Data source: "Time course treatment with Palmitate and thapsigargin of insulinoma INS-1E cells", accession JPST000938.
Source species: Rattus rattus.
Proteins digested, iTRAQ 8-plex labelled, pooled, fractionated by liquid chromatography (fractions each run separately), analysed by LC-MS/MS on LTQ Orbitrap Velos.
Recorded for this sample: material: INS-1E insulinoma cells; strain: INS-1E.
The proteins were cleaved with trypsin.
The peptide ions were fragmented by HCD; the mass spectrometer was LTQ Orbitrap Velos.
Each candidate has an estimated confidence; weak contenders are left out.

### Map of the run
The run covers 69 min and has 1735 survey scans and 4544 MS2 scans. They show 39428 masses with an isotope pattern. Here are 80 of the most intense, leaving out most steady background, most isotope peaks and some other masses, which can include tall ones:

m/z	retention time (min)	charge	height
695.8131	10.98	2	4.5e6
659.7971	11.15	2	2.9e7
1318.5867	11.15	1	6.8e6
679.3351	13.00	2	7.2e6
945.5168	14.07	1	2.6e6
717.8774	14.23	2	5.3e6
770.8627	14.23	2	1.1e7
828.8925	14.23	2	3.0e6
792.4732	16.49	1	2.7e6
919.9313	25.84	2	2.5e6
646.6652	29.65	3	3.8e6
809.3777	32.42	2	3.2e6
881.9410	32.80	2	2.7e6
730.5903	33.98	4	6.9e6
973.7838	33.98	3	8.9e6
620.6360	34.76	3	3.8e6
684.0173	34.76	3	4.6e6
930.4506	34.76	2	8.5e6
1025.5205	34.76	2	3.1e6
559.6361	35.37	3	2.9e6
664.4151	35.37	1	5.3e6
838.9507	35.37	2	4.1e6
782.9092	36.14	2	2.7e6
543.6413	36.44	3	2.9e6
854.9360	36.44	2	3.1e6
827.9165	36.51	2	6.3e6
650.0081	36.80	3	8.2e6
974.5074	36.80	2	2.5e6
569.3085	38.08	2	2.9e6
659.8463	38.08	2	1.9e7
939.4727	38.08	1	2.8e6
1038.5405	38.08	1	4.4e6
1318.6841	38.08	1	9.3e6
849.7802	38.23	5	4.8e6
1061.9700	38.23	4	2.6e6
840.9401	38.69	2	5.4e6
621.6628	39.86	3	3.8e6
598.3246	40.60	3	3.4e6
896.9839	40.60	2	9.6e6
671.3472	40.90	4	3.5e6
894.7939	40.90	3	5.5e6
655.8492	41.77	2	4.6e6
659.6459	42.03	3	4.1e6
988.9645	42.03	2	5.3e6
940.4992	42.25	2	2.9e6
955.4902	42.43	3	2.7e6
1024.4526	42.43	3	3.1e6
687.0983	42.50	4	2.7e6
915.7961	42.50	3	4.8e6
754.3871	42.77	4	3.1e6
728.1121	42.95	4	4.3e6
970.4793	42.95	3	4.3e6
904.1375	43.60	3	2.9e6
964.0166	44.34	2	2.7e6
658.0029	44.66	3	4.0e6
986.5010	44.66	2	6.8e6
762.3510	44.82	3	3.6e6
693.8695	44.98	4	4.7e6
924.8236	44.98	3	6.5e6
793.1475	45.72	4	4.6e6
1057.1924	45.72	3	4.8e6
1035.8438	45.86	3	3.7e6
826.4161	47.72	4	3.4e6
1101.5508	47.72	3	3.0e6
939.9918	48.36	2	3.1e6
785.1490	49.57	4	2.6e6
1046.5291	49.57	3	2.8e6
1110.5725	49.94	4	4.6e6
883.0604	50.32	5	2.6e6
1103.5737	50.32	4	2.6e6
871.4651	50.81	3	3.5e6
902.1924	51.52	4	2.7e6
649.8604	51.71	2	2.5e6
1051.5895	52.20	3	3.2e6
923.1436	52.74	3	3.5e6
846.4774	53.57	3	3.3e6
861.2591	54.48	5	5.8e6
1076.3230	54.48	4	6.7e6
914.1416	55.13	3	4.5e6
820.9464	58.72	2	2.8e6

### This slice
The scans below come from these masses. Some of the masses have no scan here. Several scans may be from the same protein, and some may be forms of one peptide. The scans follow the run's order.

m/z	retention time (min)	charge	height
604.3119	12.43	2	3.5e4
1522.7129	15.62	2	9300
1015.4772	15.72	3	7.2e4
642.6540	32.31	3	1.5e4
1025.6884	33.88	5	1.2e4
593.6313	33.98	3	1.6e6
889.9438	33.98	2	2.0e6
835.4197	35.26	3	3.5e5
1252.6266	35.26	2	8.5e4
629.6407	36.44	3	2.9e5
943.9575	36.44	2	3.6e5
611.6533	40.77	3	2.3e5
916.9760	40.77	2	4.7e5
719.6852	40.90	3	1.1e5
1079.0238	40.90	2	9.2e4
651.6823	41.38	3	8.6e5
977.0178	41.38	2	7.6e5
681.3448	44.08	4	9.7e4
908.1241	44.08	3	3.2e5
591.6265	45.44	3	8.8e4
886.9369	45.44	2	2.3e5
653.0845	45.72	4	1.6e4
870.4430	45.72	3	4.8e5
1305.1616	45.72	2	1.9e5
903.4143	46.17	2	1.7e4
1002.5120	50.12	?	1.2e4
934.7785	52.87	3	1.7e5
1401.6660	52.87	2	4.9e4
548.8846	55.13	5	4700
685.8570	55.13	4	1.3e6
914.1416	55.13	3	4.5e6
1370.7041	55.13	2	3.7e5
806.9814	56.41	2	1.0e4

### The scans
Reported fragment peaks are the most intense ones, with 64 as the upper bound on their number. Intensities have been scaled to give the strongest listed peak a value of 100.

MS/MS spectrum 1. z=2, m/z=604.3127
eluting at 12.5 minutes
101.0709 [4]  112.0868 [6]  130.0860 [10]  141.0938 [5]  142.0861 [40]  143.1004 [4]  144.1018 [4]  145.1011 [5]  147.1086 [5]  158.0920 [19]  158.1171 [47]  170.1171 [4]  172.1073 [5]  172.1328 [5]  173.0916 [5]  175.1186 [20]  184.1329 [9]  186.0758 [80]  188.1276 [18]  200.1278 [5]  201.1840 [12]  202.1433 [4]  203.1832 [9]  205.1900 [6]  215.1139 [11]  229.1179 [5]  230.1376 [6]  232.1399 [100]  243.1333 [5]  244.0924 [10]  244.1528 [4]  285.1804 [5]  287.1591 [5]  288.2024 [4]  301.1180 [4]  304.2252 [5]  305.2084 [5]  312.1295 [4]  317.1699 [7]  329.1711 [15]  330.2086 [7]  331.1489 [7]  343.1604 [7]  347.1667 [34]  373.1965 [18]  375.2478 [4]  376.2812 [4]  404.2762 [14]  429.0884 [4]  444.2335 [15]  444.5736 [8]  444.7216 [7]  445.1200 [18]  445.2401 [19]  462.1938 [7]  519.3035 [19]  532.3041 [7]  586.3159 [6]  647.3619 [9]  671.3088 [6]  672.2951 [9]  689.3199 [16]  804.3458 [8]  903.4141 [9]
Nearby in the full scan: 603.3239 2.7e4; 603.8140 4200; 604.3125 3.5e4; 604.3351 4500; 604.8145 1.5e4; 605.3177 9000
Sequence: (+304.21)-VDQVDDGR (0.99)
Peak identities: 175.12 (y1) | 232.14 (y2) | 347.17 (y3) | 462.19 (y4) | 689.32 (y6) | 804.35 (y7) | 404.28 (b1) | 519.30 (b2) | 647.36 (b3) | 158.09 (y1-NH3) | 215.11 (y2-NH3) | 671.31 (y6-H2O) | 672.30 (y6-NH3) | 376.28 (a1) | 343.16 (internal-DQV) | 101.07 (imm Q) | 112.09 (imm R-NH3) | 305.21 (tag ion)

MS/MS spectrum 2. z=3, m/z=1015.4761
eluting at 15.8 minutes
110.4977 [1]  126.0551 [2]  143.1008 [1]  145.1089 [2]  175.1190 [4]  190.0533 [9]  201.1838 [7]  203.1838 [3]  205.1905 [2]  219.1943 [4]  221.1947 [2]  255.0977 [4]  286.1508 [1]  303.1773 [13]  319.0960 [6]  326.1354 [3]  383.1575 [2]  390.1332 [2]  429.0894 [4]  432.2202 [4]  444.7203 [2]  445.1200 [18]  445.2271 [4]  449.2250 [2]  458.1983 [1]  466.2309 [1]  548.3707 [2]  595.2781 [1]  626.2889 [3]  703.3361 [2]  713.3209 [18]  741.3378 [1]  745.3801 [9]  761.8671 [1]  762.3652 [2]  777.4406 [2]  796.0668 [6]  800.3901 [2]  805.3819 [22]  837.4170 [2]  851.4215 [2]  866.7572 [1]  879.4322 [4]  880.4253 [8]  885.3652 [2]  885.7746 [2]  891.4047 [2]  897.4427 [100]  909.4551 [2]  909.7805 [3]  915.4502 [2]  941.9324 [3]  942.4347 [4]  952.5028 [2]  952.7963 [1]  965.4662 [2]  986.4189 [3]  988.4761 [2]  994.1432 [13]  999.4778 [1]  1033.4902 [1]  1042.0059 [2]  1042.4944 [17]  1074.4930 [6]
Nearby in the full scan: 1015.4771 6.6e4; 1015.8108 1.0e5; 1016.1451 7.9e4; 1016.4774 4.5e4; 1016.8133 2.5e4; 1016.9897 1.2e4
Sequence: (+42.01)-M(+15.99)EAGPDAK(+304.21)TGDSPAGREDPPAAEEQR (0.99)
Peak identities: 175.12 (y1) | 303.18 (y2) | 432.22 (y3) | 703.34 (y6) | 800.39 (y7) | 897.44 (y8) | 449.23 (y8^2) | 805.38 (y15^2) | 891.40 (y17^2) | 941.93 (y18^2) | 885.77 (y23^3) | 909.46 (y24^3) | 190.05 (b1) | 319.10 (b2) | 390.13 (b3) | 1074.49 (b18^2) | 286.15 (y2-NH3) | 879.43 (y8-H2O) | 255.10 (b2-CH4SO) | 326.14 (b3-CH4SO) | 383.16 (b4-CH4SO) | 994.14 (parent-CH4SO^3) | 458.20 (internal-GRED) | 466.23 (internal-PPAAE) | 595.28 (internal-PPAAEE) | 626.29 (internal-PAGRED) | 909.78 (y24^3 13C) | 942.43 (y18^2 13C)

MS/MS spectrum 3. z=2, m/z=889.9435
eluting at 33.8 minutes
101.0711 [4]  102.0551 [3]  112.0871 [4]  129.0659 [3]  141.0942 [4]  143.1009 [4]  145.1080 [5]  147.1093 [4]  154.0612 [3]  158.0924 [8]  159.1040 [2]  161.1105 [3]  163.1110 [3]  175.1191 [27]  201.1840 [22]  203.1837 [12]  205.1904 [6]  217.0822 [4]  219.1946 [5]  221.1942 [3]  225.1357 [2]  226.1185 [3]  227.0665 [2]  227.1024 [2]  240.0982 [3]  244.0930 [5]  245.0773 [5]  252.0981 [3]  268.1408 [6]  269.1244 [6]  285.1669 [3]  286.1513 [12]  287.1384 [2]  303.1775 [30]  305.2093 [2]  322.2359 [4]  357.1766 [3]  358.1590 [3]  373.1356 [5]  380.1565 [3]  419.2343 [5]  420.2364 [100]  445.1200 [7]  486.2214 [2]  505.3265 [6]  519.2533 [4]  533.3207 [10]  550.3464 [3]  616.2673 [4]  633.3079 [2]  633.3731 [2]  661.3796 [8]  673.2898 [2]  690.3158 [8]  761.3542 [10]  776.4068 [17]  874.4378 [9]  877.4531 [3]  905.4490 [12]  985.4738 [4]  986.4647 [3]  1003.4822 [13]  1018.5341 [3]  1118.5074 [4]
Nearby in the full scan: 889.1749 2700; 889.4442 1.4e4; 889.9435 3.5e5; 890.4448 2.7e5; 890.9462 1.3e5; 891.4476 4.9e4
Sequence: (+304.21)-DLQDELAGNSEQR (0.99)
Peak identities: 175.12 (y1) | 303.18 (y2) | 519.25 (y4) | 690.32 (y6) | 761.35 (y7) | 874.44 (y8) | 1003.48 (y9) | 1118.51 (y10) | 420.24 (b1) | 533.32 (b2) | 661.38 (b3) | 776.41 (b4) | 905.45 (b5) | 1018.53 (b6) | 158.09 (y1-NH3) | 285.17 (y2-H2O) | 286.15 (y2-NH3) | 616.27 (y5-NH3) | 673.29 (y6-NH3) | 985.47 (y9-H2O) | 986.46 (y9-NH3) | 505.33 (a2) | 877.45 (a5) | 129.07 (internal-AG) | 217.08 (internal-SE) | 227.07 (internal-DE-H2O) | 244.09 (internal-QD) | 245.08 (internal-DE) | 357.18 (internal-LQD) | 358.16 (internal-DEL) | 373.14 (internal-QDE) | 486.22 (internal-LQDE) | 101.07 (imm Q) | 102.06 (imm E) | 112.09 (imm R-NH3) | 305.21 (tag ion)

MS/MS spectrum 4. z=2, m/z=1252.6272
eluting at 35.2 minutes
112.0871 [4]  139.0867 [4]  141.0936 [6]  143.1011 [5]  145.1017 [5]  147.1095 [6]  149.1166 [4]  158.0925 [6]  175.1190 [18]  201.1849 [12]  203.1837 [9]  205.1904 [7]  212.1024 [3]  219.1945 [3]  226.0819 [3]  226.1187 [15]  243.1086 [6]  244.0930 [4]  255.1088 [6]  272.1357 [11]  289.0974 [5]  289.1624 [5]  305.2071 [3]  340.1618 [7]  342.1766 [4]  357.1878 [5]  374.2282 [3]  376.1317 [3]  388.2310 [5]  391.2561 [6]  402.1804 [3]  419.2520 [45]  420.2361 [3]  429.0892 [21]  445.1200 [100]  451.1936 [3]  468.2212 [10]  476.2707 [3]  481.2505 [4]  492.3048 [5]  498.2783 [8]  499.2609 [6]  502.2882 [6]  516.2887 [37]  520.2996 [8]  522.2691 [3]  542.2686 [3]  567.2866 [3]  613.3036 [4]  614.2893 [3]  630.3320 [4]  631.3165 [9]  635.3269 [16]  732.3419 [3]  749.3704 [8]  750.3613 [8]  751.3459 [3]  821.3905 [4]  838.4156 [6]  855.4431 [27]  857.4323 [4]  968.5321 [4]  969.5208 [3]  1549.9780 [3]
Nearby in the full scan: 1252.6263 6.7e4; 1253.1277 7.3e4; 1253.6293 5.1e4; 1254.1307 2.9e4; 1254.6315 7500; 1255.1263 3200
Sequence: (+304.21)-NTN(+0.98)DANSC(+57.02)QIIIPQNQVNR (0.90)
Peak identities: 175.12 (y1) | 289.16 (y2) | 388.23 (y3) | 516.29 (y4) | 630.33 (y5) | 855.44 (y7) | 968.53 (y8) | 419.25 (b1) | 520.30 (b2) | 635.33 (b3) | 750.36 (b4) | 821.39 (b5) | 158.09 (y1-NH3) | 272.14 (y2-NH3) | 498.28 (y4-H2O) | 499.26 (y4-NH3) | 613.30 (y5-NH3) | 838.42 (y7-NH3) | 502.29 (b2-H2O) | 732.34 (b4-H2O) | 391.26 (a1) | 492.30 (a2) | 226.12 (internal-PQ) | 243.11 (internal-QN) | 289.10 (internal-C(+57.02)Q) | 340.16 (internal-PQN) | 342.18 (internal-NQV) | 376.13 (internal-SC(+57.02)Q) | 402.18 (internal-C(+57.02)QI) | 468.22 (internal-PQNQ) | 567.29 (internal-PQNQV) | 112.09 (imm R-NH3) | 305.21 (tag ion) | 969.52 (y8 13C)

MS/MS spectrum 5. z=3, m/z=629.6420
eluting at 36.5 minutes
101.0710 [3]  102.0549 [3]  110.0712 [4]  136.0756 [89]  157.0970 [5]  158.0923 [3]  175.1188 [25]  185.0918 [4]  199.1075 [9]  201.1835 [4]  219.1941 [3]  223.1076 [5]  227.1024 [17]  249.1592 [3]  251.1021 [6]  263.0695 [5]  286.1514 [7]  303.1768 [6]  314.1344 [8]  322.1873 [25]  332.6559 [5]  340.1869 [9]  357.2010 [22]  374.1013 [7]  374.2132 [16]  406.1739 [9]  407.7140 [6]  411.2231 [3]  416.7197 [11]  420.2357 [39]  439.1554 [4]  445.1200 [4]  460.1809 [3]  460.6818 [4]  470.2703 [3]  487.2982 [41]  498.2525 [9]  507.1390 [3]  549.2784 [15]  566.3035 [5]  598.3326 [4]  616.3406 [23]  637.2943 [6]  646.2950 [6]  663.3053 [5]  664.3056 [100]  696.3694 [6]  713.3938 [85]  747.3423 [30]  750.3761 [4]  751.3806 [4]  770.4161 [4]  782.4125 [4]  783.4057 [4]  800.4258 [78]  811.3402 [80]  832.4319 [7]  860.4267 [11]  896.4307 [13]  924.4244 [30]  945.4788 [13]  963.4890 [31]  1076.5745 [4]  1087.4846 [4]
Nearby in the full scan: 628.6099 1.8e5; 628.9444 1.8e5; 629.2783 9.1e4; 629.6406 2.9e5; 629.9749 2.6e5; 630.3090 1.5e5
Sequence: (+304.21)-DEDM(+15.99)LYSPELAQR (0.99)
Peak identities: 175.12 (y1) | 303.18 (y2) | 374.21 (y3) | 487.30 (y4) | 616.34 (y5) | 713.39 (y6) | 357.20 (y6^2) | 800.43 (y7) | 963.49 (y8) | 1076.57 (y9) | 420.24 (b1) | 549.28 (b2) | 664.31 (b3) | 811.34 (b4) | 924.42 (b5) | 1087.48 (b6) | 158.09 (y1-NH3) | 286.15 (y2-NH3) | 470.27 (y4-NH3) | 598.33 (y5-H2O) | 696.37 (y6-NH3) | 782.41 (y7-H2O) | 783.41 (y7-NH3) | 945.48 (y8-H2O) | 646.30 (b3-H2O) | 747.34 (b4-CH4SO) | 860.43 (b5-CH4SO) | 896.43 (a5) | 157.10 (internal-SP-CO) | 185.09 (internal-SP) | 199.11 (internal-PE-CO) | 223.11 (internal-YS-CO) | 227.10 (internal-PE) | 251.10 (internal-YS) | 263.07 (internal-DM(+15.99)) | 314.13 (internal-SPE) | 340.19 (internal-PEL) | 411.22 (internal-PELA) | 101.07 (imm Q) | 102.05 (imm E) | 136.08 (imm Y)

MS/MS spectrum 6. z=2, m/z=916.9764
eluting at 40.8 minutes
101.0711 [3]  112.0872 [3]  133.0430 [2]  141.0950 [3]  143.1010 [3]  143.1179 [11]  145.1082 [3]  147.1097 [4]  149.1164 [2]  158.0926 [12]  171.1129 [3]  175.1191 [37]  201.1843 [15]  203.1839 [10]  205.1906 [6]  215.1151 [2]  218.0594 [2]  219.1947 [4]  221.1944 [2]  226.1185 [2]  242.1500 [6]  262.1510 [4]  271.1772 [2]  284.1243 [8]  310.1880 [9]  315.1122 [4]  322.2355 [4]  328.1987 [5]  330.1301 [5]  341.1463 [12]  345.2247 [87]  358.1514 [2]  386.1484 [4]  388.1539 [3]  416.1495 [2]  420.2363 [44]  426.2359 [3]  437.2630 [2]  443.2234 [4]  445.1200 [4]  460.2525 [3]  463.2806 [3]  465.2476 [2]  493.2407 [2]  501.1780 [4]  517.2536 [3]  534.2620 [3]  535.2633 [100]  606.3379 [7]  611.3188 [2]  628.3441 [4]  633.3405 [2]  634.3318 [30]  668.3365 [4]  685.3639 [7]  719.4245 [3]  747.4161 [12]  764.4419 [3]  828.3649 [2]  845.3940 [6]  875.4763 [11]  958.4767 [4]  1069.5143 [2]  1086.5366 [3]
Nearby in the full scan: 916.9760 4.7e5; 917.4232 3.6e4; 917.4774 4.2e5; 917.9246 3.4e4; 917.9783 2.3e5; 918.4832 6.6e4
Sequence: (+304.21)-DDVIQIC(+57.02)GPADGIR (0.99)
Peak identities: 175.12 (y1) | 345.22 (y3) | 460.25 (y4) | 628.34 (y6) | 685.36 (y7) | 845.39 (y8) | 958.48 (y9) | 1086.54 (y10) | 420.24 (b1) | 535.26 (b2) | 634.33 (b3) | 747.42 (b4) | 875.48 (b5) | 158.09 (y1-NH3) | 271.18 (y2-NH3) | 328.20 (y3-NH3) | 443.22 (y4-NH3) | 611.32 (y6-NH3) | 668.34 (y7-NH3) | 828.36 (y8-NH3) | 1069.51 (y10-NH3) | 517.25 (b2-H2O) | 606.34 (a3) | 719.42 (a4) | 143.12 (internal-GI-CO) | 171.11 (internal-GI) | 218.06 (internal-C(+57.02)G) | 226.12 (internal-GPA) | 242.15 (internal-IQ) | 284.12 (internal-PAD) | 315.11 (internal-C(+57.02)GP) | 341.15 (internal-GPAD) | 386.15 (internal-C(+57.02)GPA) | 101.07 (imm Q) | 112.09 (imm R-NH3) | 133.04 (imm C(cam))

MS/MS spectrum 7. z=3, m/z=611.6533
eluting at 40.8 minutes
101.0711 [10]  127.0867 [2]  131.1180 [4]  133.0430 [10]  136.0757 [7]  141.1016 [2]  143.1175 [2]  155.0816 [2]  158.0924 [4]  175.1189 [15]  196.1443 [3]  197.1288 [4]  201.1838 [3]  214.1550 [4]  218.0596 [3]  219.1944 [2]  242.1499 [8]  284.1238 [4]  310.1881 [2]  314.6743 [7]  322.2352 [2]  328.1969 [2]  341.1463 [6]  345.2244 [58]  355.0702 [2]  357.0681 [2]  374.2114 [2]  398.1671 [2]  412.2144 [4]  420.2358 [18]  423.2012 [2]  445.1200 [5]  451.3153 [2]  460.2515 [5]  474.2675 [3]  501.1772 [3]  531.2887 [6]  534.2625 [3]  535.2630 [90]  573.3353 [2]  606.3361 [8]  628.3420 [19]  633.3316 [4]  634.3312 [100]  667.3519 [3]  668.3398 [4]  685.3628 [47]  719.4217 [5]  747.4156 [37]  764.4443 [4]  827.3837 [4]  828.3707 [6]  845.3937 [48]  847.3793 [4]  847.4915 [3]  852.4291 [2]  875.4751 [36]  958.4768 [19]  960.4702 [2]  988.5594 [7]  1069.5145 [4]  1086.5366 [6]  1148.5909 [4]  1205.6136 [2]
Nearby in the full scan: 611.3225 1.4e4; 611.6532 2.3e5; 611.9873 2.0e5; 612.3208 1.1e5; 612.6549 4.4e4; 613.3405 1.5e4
The same neutral mass as scan 6, in a different charge state and at about the same time. The peaks in common include scan 6's y1, y3, y4, y6, y7, y8, y9 and y10.
Sequence: (+304.21)-DDVIQIC(+57.02)GPADGIR (0.99)
Peak identities: 175.12 (y1) | 345.22 (y3) | 460.25 (y4) | 531.29 (y5) | 628.34 (y6) | 314.67 (y6^2) | 685.36 (y7) | 845.39 (y8) | 423.20 (y8^2) | 958.48 (y9) | 1086.54 (y10) | 420.24 (b1) | 535.26 (b2) | 634.33 (b3) | 747.42 (b4) | 875.48 (b5) | 988.56 (b6) | 1148.59 (b7) | 1205.61 (b8) | 158.09 (y1-NH3) | 328.20 (y3-NH3) | 667.35 (y7-H2O) | 668.34 (y7-NH3) | 827.38 (y8-H2O) | 828.37 (y8-NH3) | 1069.51 (y10-NH3) | 606.34 (a3) | 719.42 (a4) | 847.49 (a5) | 127.09 (internal-GP-CO) | 155.08 (internal-GP) | 214.16 (internal-IQ-CO) | 218.06 (internal-C(+57.02)G) | 242.15 (internal-IQ) | 284.12 (internal-PAD) | 341.15 (internal-GPAD) | 101.07 (imm Q) | 133.04 (imm C(cam))

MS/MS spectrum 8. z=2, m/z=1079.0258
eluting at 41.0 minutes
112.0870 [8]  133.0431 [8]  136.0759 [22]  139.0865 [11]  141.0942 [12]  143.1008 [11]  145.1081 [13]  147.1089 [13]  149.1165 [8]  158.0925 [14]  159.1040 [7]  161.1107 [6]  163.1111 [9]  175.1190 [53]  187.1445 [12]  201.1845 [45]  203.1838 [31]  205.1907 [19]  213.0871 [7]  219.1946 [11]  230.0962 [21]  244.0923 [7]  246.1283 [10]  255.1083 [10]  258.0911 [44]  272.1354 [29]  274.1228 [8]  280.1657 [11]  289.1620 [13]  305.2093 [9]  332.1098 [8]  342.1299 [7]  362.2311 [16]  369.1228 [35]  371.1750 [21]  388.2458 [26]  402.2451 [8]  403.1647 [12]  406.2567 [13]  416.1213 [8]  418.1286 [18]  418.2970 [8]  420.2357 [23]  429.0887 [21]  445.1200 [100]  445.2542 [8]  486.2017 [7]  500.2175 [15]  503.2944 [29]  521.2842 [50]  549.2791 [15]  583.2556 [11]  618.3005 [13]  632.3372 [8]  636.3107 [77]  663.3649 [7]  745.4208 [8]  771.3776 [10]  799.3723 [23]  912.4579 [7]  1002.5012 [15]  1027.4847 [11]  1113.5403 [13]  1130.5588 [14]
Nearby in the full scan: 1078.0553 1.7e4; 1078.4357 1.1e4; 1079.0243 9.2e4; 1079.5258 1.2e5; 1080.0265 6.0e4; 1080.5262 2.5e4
Sequence: (+304.21)-TDDYLDQPC(+57.02)LETINR (0.99)
Peak identities: 175.12 (y1) | 289.16 (y2) | 402.25 (y3) | 503.29 (y4) | 632.34 (y5) | 745.42 (y6) | 1002.50 (y8) | 1130.56 (y9) | 406.26 (b1) | 521.28 (b2) | 636.31 (b3) | 799.37 (b4) | 912.46 (b5) | 1027.48 (b6) | 158.09 (y1-NH3) | 272.14 (y2-NH3) | 1113.54 (y9-NH3) | 618.30 (b3-H2O) | 771.38 (a4) | 371.18 (internal-PC(+57.02)L) | 403.16 (internal-C(+57.02)LE) | 500.22 (internal-PC(+57.02)LE) | 112.09 (imm R-NH3) | 133.04 (imm C(cam)) | 136.08 (imm Y) | 305.21 (tag ion)

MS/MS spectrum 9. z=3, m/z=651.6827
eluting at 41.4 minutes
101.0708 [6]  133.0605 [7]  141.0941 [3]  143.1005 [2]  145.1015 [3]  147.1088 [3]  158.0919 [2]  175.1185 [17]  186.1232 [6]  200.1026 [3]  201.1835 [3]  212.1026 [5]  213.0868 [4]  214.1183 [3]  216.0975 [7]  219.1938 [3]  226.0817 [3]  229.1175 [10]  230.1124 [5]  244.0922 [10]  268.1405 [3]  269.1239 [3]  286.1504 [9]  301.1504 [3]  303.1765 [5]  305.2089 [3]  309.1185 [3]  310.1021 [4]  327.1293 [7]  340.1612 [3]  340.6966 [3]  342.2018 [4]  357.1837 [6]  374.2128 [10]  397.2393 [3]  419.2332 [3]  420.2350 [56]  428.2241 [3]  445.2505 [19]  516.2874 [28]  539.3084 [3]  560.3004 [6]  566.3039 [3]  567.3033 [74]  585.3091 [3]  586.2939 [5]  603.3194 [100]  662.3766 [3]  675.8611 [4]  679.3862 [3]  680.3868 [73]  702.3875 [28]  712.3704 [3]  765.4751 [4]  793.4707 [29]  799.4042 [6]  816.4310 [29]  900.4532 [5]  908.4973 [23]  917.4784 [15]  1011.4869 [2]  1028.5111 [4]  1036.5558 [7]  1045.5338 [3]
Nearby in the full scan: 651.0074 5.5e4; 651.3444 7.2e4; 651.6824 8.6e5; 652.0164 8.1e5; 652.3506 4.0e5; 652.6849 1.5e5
Sequence: (+304.21)-N(+0.98)FILDQTNVSAAAQR (0.99)
Peak identities: 175.12 (y1) | 303.18 (y2) | 374.21 (y3) | 445.25 (y4) | 516.29 (y5) | 603.32 (y6) | 702.39 (y7) | 816.43 (y8) | 917.48 (y9) | 1045.53 (y10) | 420.24 (b1) | 567.30 (b2) | 680.39 (b3) | 793.47 (b4) | 908.50 (b5) | 1036.56 (b6) | 158.09 (y1-NH3) | 286.15 (y2-NH3) | 357.18 (y3-NH3) | 428.22 (y4-NH3) | 585.31 (y6-H2O) | 586.29 (y6-NH3) | 799.40 (y8-NH3) | 900.45 (y9-NH3) | 1028.51 (y10-NH3) | 662.38 (b3-H2O) | 539.31 (a2) | 765.48 (a4) | 186.12 (internal-NV-CO) | 200.10 (internal-AQ) | 212.10 (internal-QT-H2O) | 214.12 (internal-NV) | 216.10 (internal-TN) | 229.12 (internal-LD) | 230.11 (internal-QT) | 244.09 (internal-DQ) | 301.15 (internal-NVS) | 342.20 (internal-ILD) | 101.07 (imm Q) | 305.21 (tag ion)

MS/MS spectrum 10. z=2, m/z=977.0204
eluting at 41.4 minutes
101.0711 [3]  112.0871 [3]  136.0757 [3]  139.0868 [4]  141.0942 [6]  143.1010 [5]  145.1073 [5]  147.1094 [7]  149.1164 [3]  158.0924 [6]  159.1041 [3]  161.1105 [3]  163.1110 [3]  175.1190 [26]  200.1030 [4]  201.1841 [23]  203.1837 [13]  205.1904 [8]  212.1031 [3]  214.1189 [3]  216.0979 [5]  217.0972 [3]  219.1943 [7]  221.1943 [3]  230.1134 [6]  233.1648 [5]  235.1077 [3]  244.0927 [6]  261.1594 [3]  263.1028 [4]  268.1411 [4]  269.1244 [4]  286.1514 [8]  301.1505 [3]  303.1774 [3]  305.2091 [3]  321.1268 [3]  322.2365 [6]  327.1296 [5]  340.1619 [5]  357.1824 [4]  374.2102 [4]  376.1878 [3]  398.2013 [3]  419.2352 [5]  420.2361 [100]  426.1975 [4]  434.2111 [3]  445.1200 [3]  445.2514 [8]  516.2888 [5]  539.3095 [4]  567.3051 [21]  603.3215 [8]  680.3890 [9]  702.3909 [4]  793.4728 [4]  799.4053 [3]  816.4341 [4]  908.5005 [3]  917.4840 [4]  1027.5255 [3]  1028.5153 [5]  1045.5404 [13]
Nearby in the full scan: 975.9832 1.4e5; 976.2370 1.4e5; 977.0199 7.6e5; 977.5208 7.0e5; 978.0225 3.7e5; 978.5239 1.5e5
Same neutral mass as scan 9, in a different charge state and at about the same time. Recurring here: that scan's y3, y4, y5, y6, y7, y8, y9 and y10.
Sequence: (+304.21)-N(+0.98)FILDQTNVSAAAQR (0.99)
Peak identities: 175.12 (y1) | 303.18 (y2) | 374.21 (y3) | 445.25 (y4) | 516.29 (y5) | 603.32 (y6) | 702.39 (y7) | 816.43 (y8) | 917.48 (y9) | 1045.54 (y10) | 420.24 (b1) | 567.31 (b2) | 680.39 (b3) | 793.47 (b4) | 908.50 (b5) | 158.09 (y1-NH3) | 286.15 (y2-NH3) | 357.18 (y3-NH3) | 799.41 (y8-NH3) | 1027.53 (y10-H2O) | 1028.52 (y10-NH3) | 539.31 (a2) | 200.10 (internal-AQ) | 212.10 (internal-QT-H2O) | 214.12 (internal-NV) | 216.10 (internal-TN) | 230.11 (internal-QT) | 233.16 (internal-FI-CO) | 244.09 (internal-DQ) | 261.16 (internal-FI) | 301.15 (internal-NVS) | 101.07 (imm Q) | 112.09 (imm R-NH3) | 305.21 (tag ion)

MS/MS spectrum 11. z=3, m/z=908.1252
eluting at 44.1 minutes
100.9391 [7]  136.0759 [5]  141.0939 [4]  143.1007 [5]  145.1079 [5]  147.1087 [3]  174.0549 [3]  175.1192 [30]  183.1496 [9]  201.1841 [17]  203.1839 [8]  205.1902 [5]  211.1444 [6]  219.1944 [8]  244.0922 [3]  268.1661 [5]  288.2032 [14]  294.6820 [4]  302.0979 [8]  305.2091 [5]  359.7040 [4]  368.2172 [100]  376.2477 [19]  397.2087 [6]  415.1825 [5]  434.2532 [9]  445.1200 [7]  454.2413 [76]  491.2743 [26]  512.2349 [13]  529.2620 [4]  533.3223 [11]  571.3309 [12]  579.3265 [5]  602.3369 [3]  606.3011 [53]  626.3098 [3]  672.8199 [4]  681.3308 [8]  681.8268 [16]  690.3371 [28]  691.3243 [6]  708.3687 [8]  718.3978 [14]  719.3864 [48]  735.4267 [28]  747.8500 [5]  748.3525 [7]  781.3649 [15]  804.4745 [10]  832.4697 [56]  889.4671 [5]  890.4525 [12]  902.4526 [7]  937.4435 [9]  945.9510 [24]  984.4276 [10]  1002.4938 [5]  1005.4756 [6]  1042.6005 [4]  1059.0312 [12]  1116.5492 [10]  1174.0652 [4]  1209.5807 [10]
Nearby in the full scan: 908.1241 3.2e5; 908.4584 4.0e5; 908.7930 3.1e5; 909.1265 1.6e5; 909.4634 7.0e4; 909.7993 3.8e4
Sequence: (+304.21)-ADDLLPLGEDQTQDGDFGSRLR (0.99)
Peak identities: 175.12 (y1) | 288.20 (y2) | 294.68 (y5^2) | 735.43 (y6) | 368.22 (y6^2) | 454.24 (y8^2) | 626.31 (y11^2) | 690.34 (y12^2) | 747.85 (y13^2) | 945.95 (y17^2) | 1002.49 (y18^2) | 1059.03 (y19^2) | 1116.55 (y20^2) | 1174.07 (y21^2) | 376.25 (b1) | 491.27 (b2) | 606.30 (b3) | 719.39 (b4) | 832.47 (b5) | 1042.60 (b7) | 571.33 (y5-NH3) | 718.40 (y6-NH3) | 359.70 (y6-NH3^2) | 889.47 (y8-H2O) | 890.45 (y8-NH3) | 1005.48 (y9-NH3) | 681.33 (y12-H2O^2) | 681.83 (y12-NH3^2) | 937.44 (y17-NH3^2) | 1209.58 (b20-NH3^2) | 804.47 (a5) | 902.45 (parent-NH3^3) | 183.15 (internal-LP-CO) | 211.14 (internal-LP) | 244.09 (internal-DQ) | 268.17 (internal-PLG) | 302.10 (internal-GED) | 397.21 (internal-PLGE) | 415.18 (internal-LGED) | 512.23 (internal-PLGED) | 305.21 (tag ion) | 748.35 (y13^2 13C)

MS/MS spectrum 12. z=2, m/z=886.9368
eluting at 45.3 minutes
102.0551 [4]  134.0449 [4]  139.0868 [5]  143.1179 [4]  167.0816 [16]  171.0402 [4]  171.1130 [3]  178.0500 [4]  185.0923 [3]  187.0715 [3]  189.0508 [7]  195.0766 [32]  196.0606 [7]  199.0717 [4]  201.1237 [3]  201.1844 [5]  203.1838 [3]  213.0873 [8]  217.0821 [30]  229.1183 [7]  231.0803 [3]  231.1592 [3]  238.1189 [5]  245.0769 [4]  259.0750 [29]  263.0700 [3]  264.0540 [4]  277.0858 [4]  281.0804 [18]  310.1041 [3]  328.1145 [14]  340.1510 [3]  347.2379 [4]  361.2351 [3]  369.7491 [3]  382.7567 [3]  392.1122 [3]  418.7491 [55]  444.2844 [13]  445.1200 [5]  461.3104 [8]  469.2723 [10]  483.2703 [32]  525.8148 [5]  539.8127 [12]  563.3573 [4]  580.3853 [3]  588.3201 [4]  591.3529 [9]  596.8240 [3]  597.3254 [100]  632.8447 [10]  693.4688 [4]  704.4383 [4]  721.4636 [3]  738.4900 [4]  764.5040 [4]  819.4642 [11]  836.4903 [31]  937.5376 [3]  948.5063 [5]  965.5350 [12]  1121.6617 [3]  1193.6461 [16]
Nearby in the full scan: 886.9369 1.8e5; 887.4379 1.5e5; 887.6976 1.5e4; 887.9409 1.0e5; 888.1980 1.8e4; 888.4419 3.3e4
Sequence: (+304.21)-RFLDELDAVEM(+15.99)D (0.99)
Peak identities: 134.04 (y1) | 281.08 (y2) | 461.31 (b1) | 721.46 (b3) | 836.49 (b4) | 965.54 (b5) | 539.81 (b6^2) | 1193.65 (b7) | 597.33 (b7^2) | 632.84 (b8^2) | 217.08 (y2-CH4SO) | 263.07 (y2-H2O) | 392.11 (y3-H2O) | 591.35 (b2-NH3) | 704.44 (b3-NH3) | 819.46 (b4-NH3) | 948.51 (b5-NH3) | 588.32 (b7-H2O^2) | 580.39 (a2) | 693.47 (a3) | 937.54 (a5) | 143.12 (internal-AV-CO) | 171.11 (internal-AV) | 187.07 (internal-DA) | 201.12 (internal-LD-CO) | 229.12 (internal-LD) | 245.08 (internal-DE) | 259.08 (internal-EM(+15.99)-H2O) | 277.09 (internal-EM(+15.99)) | 102.06 (imm E)

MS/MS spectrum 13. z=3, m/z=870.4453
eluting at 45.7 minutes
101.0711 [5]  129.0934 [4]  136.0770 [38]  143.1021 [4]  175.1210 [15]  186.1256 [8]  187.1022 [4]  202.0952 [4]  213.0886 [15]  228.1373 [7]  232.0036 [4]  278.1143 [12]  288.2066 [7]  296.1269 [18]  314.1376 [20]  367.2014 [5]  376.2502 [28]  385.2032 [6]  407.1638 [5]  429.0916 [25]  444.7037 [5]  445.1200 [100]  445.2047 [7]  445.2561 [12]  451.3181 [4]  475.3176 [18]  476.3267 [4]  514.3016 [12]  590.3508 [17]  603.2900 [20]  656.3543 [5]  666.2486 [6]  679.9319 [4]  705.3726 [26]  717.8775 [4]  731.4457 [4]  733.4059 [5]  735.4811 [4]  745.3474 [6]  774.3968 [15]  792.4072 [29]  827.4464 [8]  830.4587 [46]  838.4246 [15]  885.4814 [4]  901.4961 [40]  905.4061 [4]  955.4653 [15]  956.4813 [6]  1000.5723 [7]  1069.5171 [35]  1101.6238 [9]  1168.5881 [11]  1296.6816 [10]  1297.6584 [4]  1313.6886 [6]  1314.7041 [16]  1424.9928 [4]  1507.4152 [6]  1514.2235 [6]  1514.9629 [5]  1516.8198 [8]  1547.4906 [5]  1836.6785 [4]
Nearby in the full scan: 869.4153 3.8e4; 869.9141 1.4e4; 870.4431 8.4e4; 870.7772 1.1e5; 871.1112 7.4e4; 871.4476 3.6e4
Sequence: (+304.21)-AVDDSYNVQPDTVAPIW(+31.99)NLR (0.85) or anything else (0.15)
Peak identities: 175.12 (y1) | 288.21 (y2) | 733.41 (y5) | 367.20 (y5^2) | 830.46 (y6) | 901.50 (y7) | 1000.57 (y8) | 1101.62 (y9) | 1313.69 (y11) | 376.25 (b1) | 475.32 (b2) | 590.35 (b3) | 705.37 (b4) | 792.41 (b5) | 955.47 (b6) | 1069.52 (b7) | 1168.59 (b8) | 1296.68 (b9) | 603.29 (y4-NH3) | 774.40 (b5-H2O) | 213.09 (internal-PD) | 228.14 (internal-VQ) | 278.11 (internal-YN) | 296.13 (internal-PDT-H2O) | 314.14 (internal-PDT) | 656.35 (internal-PIW(+31.99)NL) | 101.07 (imm Q) | 136.08 (imm Y) | 476.33 (b2 13C) | 956.48 (b6 13C)

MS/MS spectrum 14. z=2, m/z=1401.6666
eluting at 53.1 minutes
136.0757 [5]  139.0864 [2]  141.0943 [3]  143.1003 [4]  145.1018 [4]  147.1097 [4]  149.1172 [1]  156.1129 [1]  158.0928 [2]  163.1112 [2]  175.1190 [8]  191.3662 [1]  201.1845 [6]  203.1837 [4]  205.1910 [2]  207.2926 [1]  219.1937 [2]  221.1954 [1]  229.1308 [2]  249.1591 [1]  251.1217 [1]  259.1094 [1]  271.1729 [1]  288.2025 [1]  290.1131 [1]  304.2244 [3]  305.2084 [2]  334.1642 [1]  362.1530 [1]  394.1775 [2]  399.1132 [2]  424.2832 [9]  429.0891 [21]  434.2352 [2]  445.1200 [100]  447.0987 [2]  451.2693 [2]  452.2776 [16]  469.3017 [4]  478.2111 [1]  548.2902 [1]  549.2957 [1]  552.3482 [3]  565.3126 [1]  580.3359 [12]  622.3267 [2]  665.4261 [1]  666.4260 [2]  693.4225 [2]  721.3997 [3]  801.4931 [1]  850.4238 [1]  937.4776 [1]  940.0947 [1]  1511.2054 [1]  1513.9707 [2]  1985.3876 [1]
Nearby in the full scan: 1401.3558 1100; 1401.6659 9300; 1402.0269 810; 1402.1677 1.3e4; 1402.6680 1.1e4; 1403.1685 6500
Sequence: (+304.21)-FQLEDDGEFYM(+15.99)IGSEVGNYLR (0.99)
Peak identities: 175.12 (y1) | 288.20 (y2) | 451.27 (y3) | 565.31 (y4) | 622.33 (y5) | 721.40 (y6) | 850.42 (y7) | 452.28 (b1) | 580.34 (b2) | 693.42 (b3) | 937.48 (b5) | 158.09 (y1-NH3) | 271.17 (y2-NH3) | 434.24 (y3-NH3) | 548.29 (y4-NH3) | 424.28 (a1) | 552.35 (a2) | 665.43 (a3) | 136.08 (imm Y) | 305.21 (tag ion)

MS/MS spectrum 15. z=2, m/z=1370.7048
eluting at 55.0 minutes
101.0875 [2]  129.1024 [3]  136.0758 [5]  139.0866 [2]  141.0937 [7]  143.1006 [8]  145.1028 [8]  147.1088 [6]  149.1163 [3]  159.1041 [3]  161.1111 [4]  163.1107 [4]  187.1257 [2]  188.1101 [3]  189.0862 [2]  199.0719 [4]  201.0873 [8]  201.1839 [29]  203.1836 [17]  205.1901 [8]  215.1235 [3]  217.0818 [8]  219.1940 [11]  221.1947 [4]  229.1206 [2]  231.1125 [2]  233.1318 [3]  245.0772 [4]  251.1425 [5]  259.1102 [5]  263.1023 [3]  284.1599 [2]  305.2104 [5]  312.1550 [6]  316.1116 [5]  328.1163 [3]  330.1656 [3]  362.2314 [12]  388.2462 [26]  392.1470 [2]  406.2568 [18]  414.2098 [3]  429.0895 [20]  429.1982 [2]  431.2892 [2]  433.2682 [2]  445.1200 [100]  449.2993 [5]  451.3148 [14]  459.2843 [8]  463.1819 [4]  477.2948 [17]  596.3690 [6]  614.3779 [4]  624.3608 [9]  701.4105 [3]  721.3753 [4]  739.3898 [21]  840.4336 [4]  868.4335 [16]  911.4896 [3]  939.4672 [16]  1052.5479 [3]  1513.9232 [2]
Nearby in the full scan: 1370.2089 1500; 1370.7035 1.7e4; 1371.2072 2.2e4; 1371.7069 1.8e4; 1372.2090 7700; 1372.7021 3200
Sequence: (+304.21)-TAFDEAIAELDTLSEESYK(+304.21) (0.99)
Peak identities: 451.31 (y1) | 614.38 (y2) | 701.41 (y3) | 406.26 (b1) | 477.29 (b2) | 624.36 (b3) | 739.39 (b4) | 868.43 (b5) | 939.47 (b6) | 1052.55 (b7) | 459.28 (b2-H2O) | 721.38 (b4-H2O) | 449.30 (a2) | 596.37 (a3) | 840.43 (a5) | 312.16 (internal-LDT-H2O) | 316.11 (internal-DEA) | 330.17 (internal-LDT) | 392.15 (internal-FDE) | 429.20 (internal-DEAI) | 463.18 (internal-AFDE) | 136.08 (imm Y) | 305.21 (tag ion)

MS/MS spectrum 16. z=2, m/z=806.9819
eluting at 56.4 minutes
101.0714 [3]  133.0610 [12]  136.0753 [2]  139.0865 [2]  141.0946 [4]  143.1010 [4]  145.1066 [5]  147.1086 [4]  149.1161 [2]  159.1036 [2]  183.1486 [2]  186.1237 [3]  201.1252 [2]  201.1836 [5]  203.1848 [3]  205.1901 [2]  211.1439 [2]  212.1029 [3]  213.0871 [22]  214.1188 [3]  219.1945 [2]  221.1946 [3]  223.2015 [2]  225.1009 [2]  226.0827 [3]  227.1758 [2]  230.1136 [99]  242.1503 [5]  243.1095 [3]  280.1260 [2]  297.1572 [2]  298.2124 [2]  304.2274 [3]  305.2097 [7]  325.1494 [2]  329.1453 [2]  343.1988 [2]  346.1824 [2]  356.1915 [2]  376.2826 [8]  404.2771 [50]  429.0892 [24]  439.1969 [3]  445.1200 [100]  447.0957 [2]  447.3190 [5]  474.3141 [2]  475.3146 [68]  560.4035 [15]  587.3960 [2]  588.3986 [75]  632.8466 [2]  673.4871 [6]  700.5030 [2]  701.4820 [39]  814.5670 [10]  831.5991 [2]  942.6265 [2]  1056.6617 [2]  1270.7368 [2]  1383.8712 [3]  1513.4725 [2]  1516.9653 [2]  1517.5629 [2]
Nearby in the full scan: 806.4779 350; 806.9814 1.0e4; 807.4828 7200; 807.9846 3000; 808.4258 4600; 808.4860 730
Sequence: (+304.21)-VALILQNVDLPN (0.99)
Peak identities: 133.06 (y1) | 230.11 (y2) | 343.20 (y3) | 404.28 (b1) | 475.31 (b2) | 588.40 (b3) | 701.48 (b4) | 814.57 (b5) | 942.63 (b6) | 1056.66 (b7) | 1270.74 (b9) | 1383.87 (b10) | 212.10 (y2-H2O) | 213.09 (y2-NH3) | 376.28 (a1) | 447.32 (a2) | 560.40 (a3) | 673.49 (a4) | 183.15 (internal-LP-CO) | 186.12 (internal-NV-CO) | 211.14 (internal-LP) | 214.12 (internal-NV) | 227.18 (internal-LI) | 242.15 (internal-LQ) | 243.11 (internal-QN) | 298.21 (internal-ALI) | 329.15 (internal-NVD) | 356.19 (internal-LQN) | 101.07 (imm Q) | 305.21 (tag ion)

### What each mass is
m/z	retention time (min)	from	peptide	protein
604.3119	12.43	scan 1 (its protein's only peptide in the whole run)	(+304.21)-VDQVDDGR	Sun1 (rests on one peptide)
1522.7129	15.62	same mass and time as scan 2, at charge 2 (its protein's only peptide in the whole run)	(+42.01)-M(+15.99)EAGPDAK(+304.21)TGDSPAGREDPPAAEEQR	Prrt1b (rests on one peptide)
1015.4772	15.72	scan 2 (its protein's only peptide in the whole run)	(+42.01)-M(+15.99)EAGPDAK(+304.21)TGDSPAGREDPPAAEEQR	Prrt1b (rests on one peptide)
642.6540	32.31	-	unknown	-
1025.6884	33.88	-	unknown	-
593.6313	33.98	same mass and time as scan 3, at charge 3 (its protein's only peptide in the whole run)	(+304.21)-DLQDELAGNSEQR	Smc3 (rests on one peptide)
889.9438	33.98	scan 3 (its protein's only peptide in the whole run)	(+304.21)-DLQDELAGNSEQR	Smc3 (rests on one peptide)
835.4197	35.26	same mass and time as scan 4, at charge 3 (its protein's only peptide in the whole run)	(+304.21)-NTN(+0.98)DANSC(+57.02)QIIIPQNQVNR	Gdi1 (or a close relative) (rests on one peptide)
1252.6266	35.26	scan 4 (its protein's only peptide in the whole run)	(+304.21)-NTN(+0.98)DANSC(+57.02)QIIIPQNQVNR	Gdi1 (or a close relative) (rests on one peptide)
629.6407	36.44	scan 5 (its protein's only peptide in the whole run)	(+304.21)-DEDM(+15.99)LYSPELAQR	Wbp11 (rests on one peptide)
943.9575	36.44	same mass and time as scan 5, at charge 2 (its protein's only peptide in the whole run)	(+304.21)-DEDM(+15.99)LYSPELAQR	Wbp11 (rests on one peptide)
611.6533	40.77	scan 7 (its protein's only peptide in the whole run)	(+304.21)-DDVIQIC(+57.02)GPADGIR	Tfcp2 (rests on one peptide)
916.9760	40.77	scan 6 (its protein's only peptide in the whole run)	(+304.21)-DDVIQIC(+57.02)GPADGIR	Tfcp2 (rests on one peptide)
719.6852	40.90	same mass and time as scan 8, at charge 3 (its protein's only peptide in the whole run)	(+304.21)-TDDYLDQPC(+57.02)LETINR	Gdi1 (rests on one peptide)
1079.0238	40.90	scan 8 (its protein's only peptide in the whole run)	(+304.21)-TDDYLDQPC(+57.02)LETINR	Gdi1 (rests on one peptide)
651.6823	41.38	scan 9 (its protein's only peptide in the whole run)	(+304.21)-N(+0.98)FILDQTNVSAAAQR	Hnrnpu (rests on one peptide)
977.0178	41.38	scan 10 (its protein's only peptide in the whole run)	(+304.21)-N(+0.98)FILDQTNVSAAAQR	Hnrnpu (rests on one peptide)
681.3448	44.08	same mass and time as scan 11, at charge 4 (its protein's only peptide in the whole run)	(+304.21)-ADDLLPLGEDQTQDGDFGSRLR	Sart1 (rests on one peptide)
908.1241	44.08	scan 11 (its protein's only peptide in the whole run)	(+304.21)-ADDLLPLGEDQTQDGDFGSRLR	Sart1 (rests on one peptide)
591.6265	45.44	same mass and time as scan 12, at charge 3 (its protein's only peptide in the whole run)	(+304.21)-RFLDELDAVEM(+15.99)D	Polr1c (rests on one peptide)
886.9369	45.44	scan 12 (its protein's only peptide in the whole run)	(+304.21)-RFLDELDAVEM(+15.99)D	Polr1c (rests on one peptide)
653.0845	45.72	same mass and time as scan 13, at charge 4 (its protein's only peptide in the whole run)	(+304.21)-AVDDSYNVQPDTVAPIW(+31.99)NLR	Suox (rests on one peptide)
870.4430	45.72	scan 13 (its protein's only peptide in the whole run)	(+304.21)-AVDDSYNVQPDTVAPIW(+31.99)NLR	Suox (rests on one peptide)
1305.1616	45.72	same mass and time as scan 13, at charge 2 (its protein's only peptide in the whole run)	(+304.21)-AVDDSYNVQPDTVAPIW(+31.99)NLR	Suox (rests on one peptide)
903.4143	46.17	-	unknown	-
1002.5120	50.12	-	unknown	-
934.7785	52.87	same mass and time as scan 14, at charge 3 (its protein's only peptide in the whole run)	(+304.21)-FQLEDDGEFYM(+15.99)IGSEVGNYLR	Smarcb1 (rests on one peptide)
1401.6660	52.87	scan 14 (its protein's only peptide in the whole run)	(+304.21)-FQLEDDGEFYM(+15.99)IGSEVGNYLR	Smarcb1 (rests on one peptide)
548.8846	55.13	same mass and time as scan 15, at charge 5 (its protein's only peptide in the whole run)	(+304.21)-TAFDEAIAELDTLSEESYK(+304.21)	Ywhaz (rests on one peptide)
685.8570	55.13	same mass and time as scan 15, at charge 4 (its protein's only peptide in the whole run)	(+304.21)-TAFDEAIAELDTLSEESYK(+304.21)	Ywhaz (rests on one peptide)
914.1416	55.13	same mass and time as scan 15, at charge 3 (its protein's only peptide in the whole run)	(+304.21)-TAFDEAIAELDTLSEESYK(+304.21)	Ywhaz (rests on one peptide)
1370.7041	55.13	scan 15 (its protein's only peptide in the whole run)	(+304.21)-TAFDEAIAELDTLSEESYK(+304.21)	Ywhaz (rests on one peptide)
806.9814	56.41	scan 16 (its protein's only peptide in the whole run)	(+304.21)-VALILQNVDLPN	Gbe1 (rests on one peptide)

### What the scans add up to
- Scans 4 and 8: 2 peptides of Rab GDP dissociation inhibitor alpha (Gdi1, P50398, Rattus norvegicus). These scans cover residues 194-208 and 310-328 of its 447 residues. 1 of the peptides could also come from a close relative.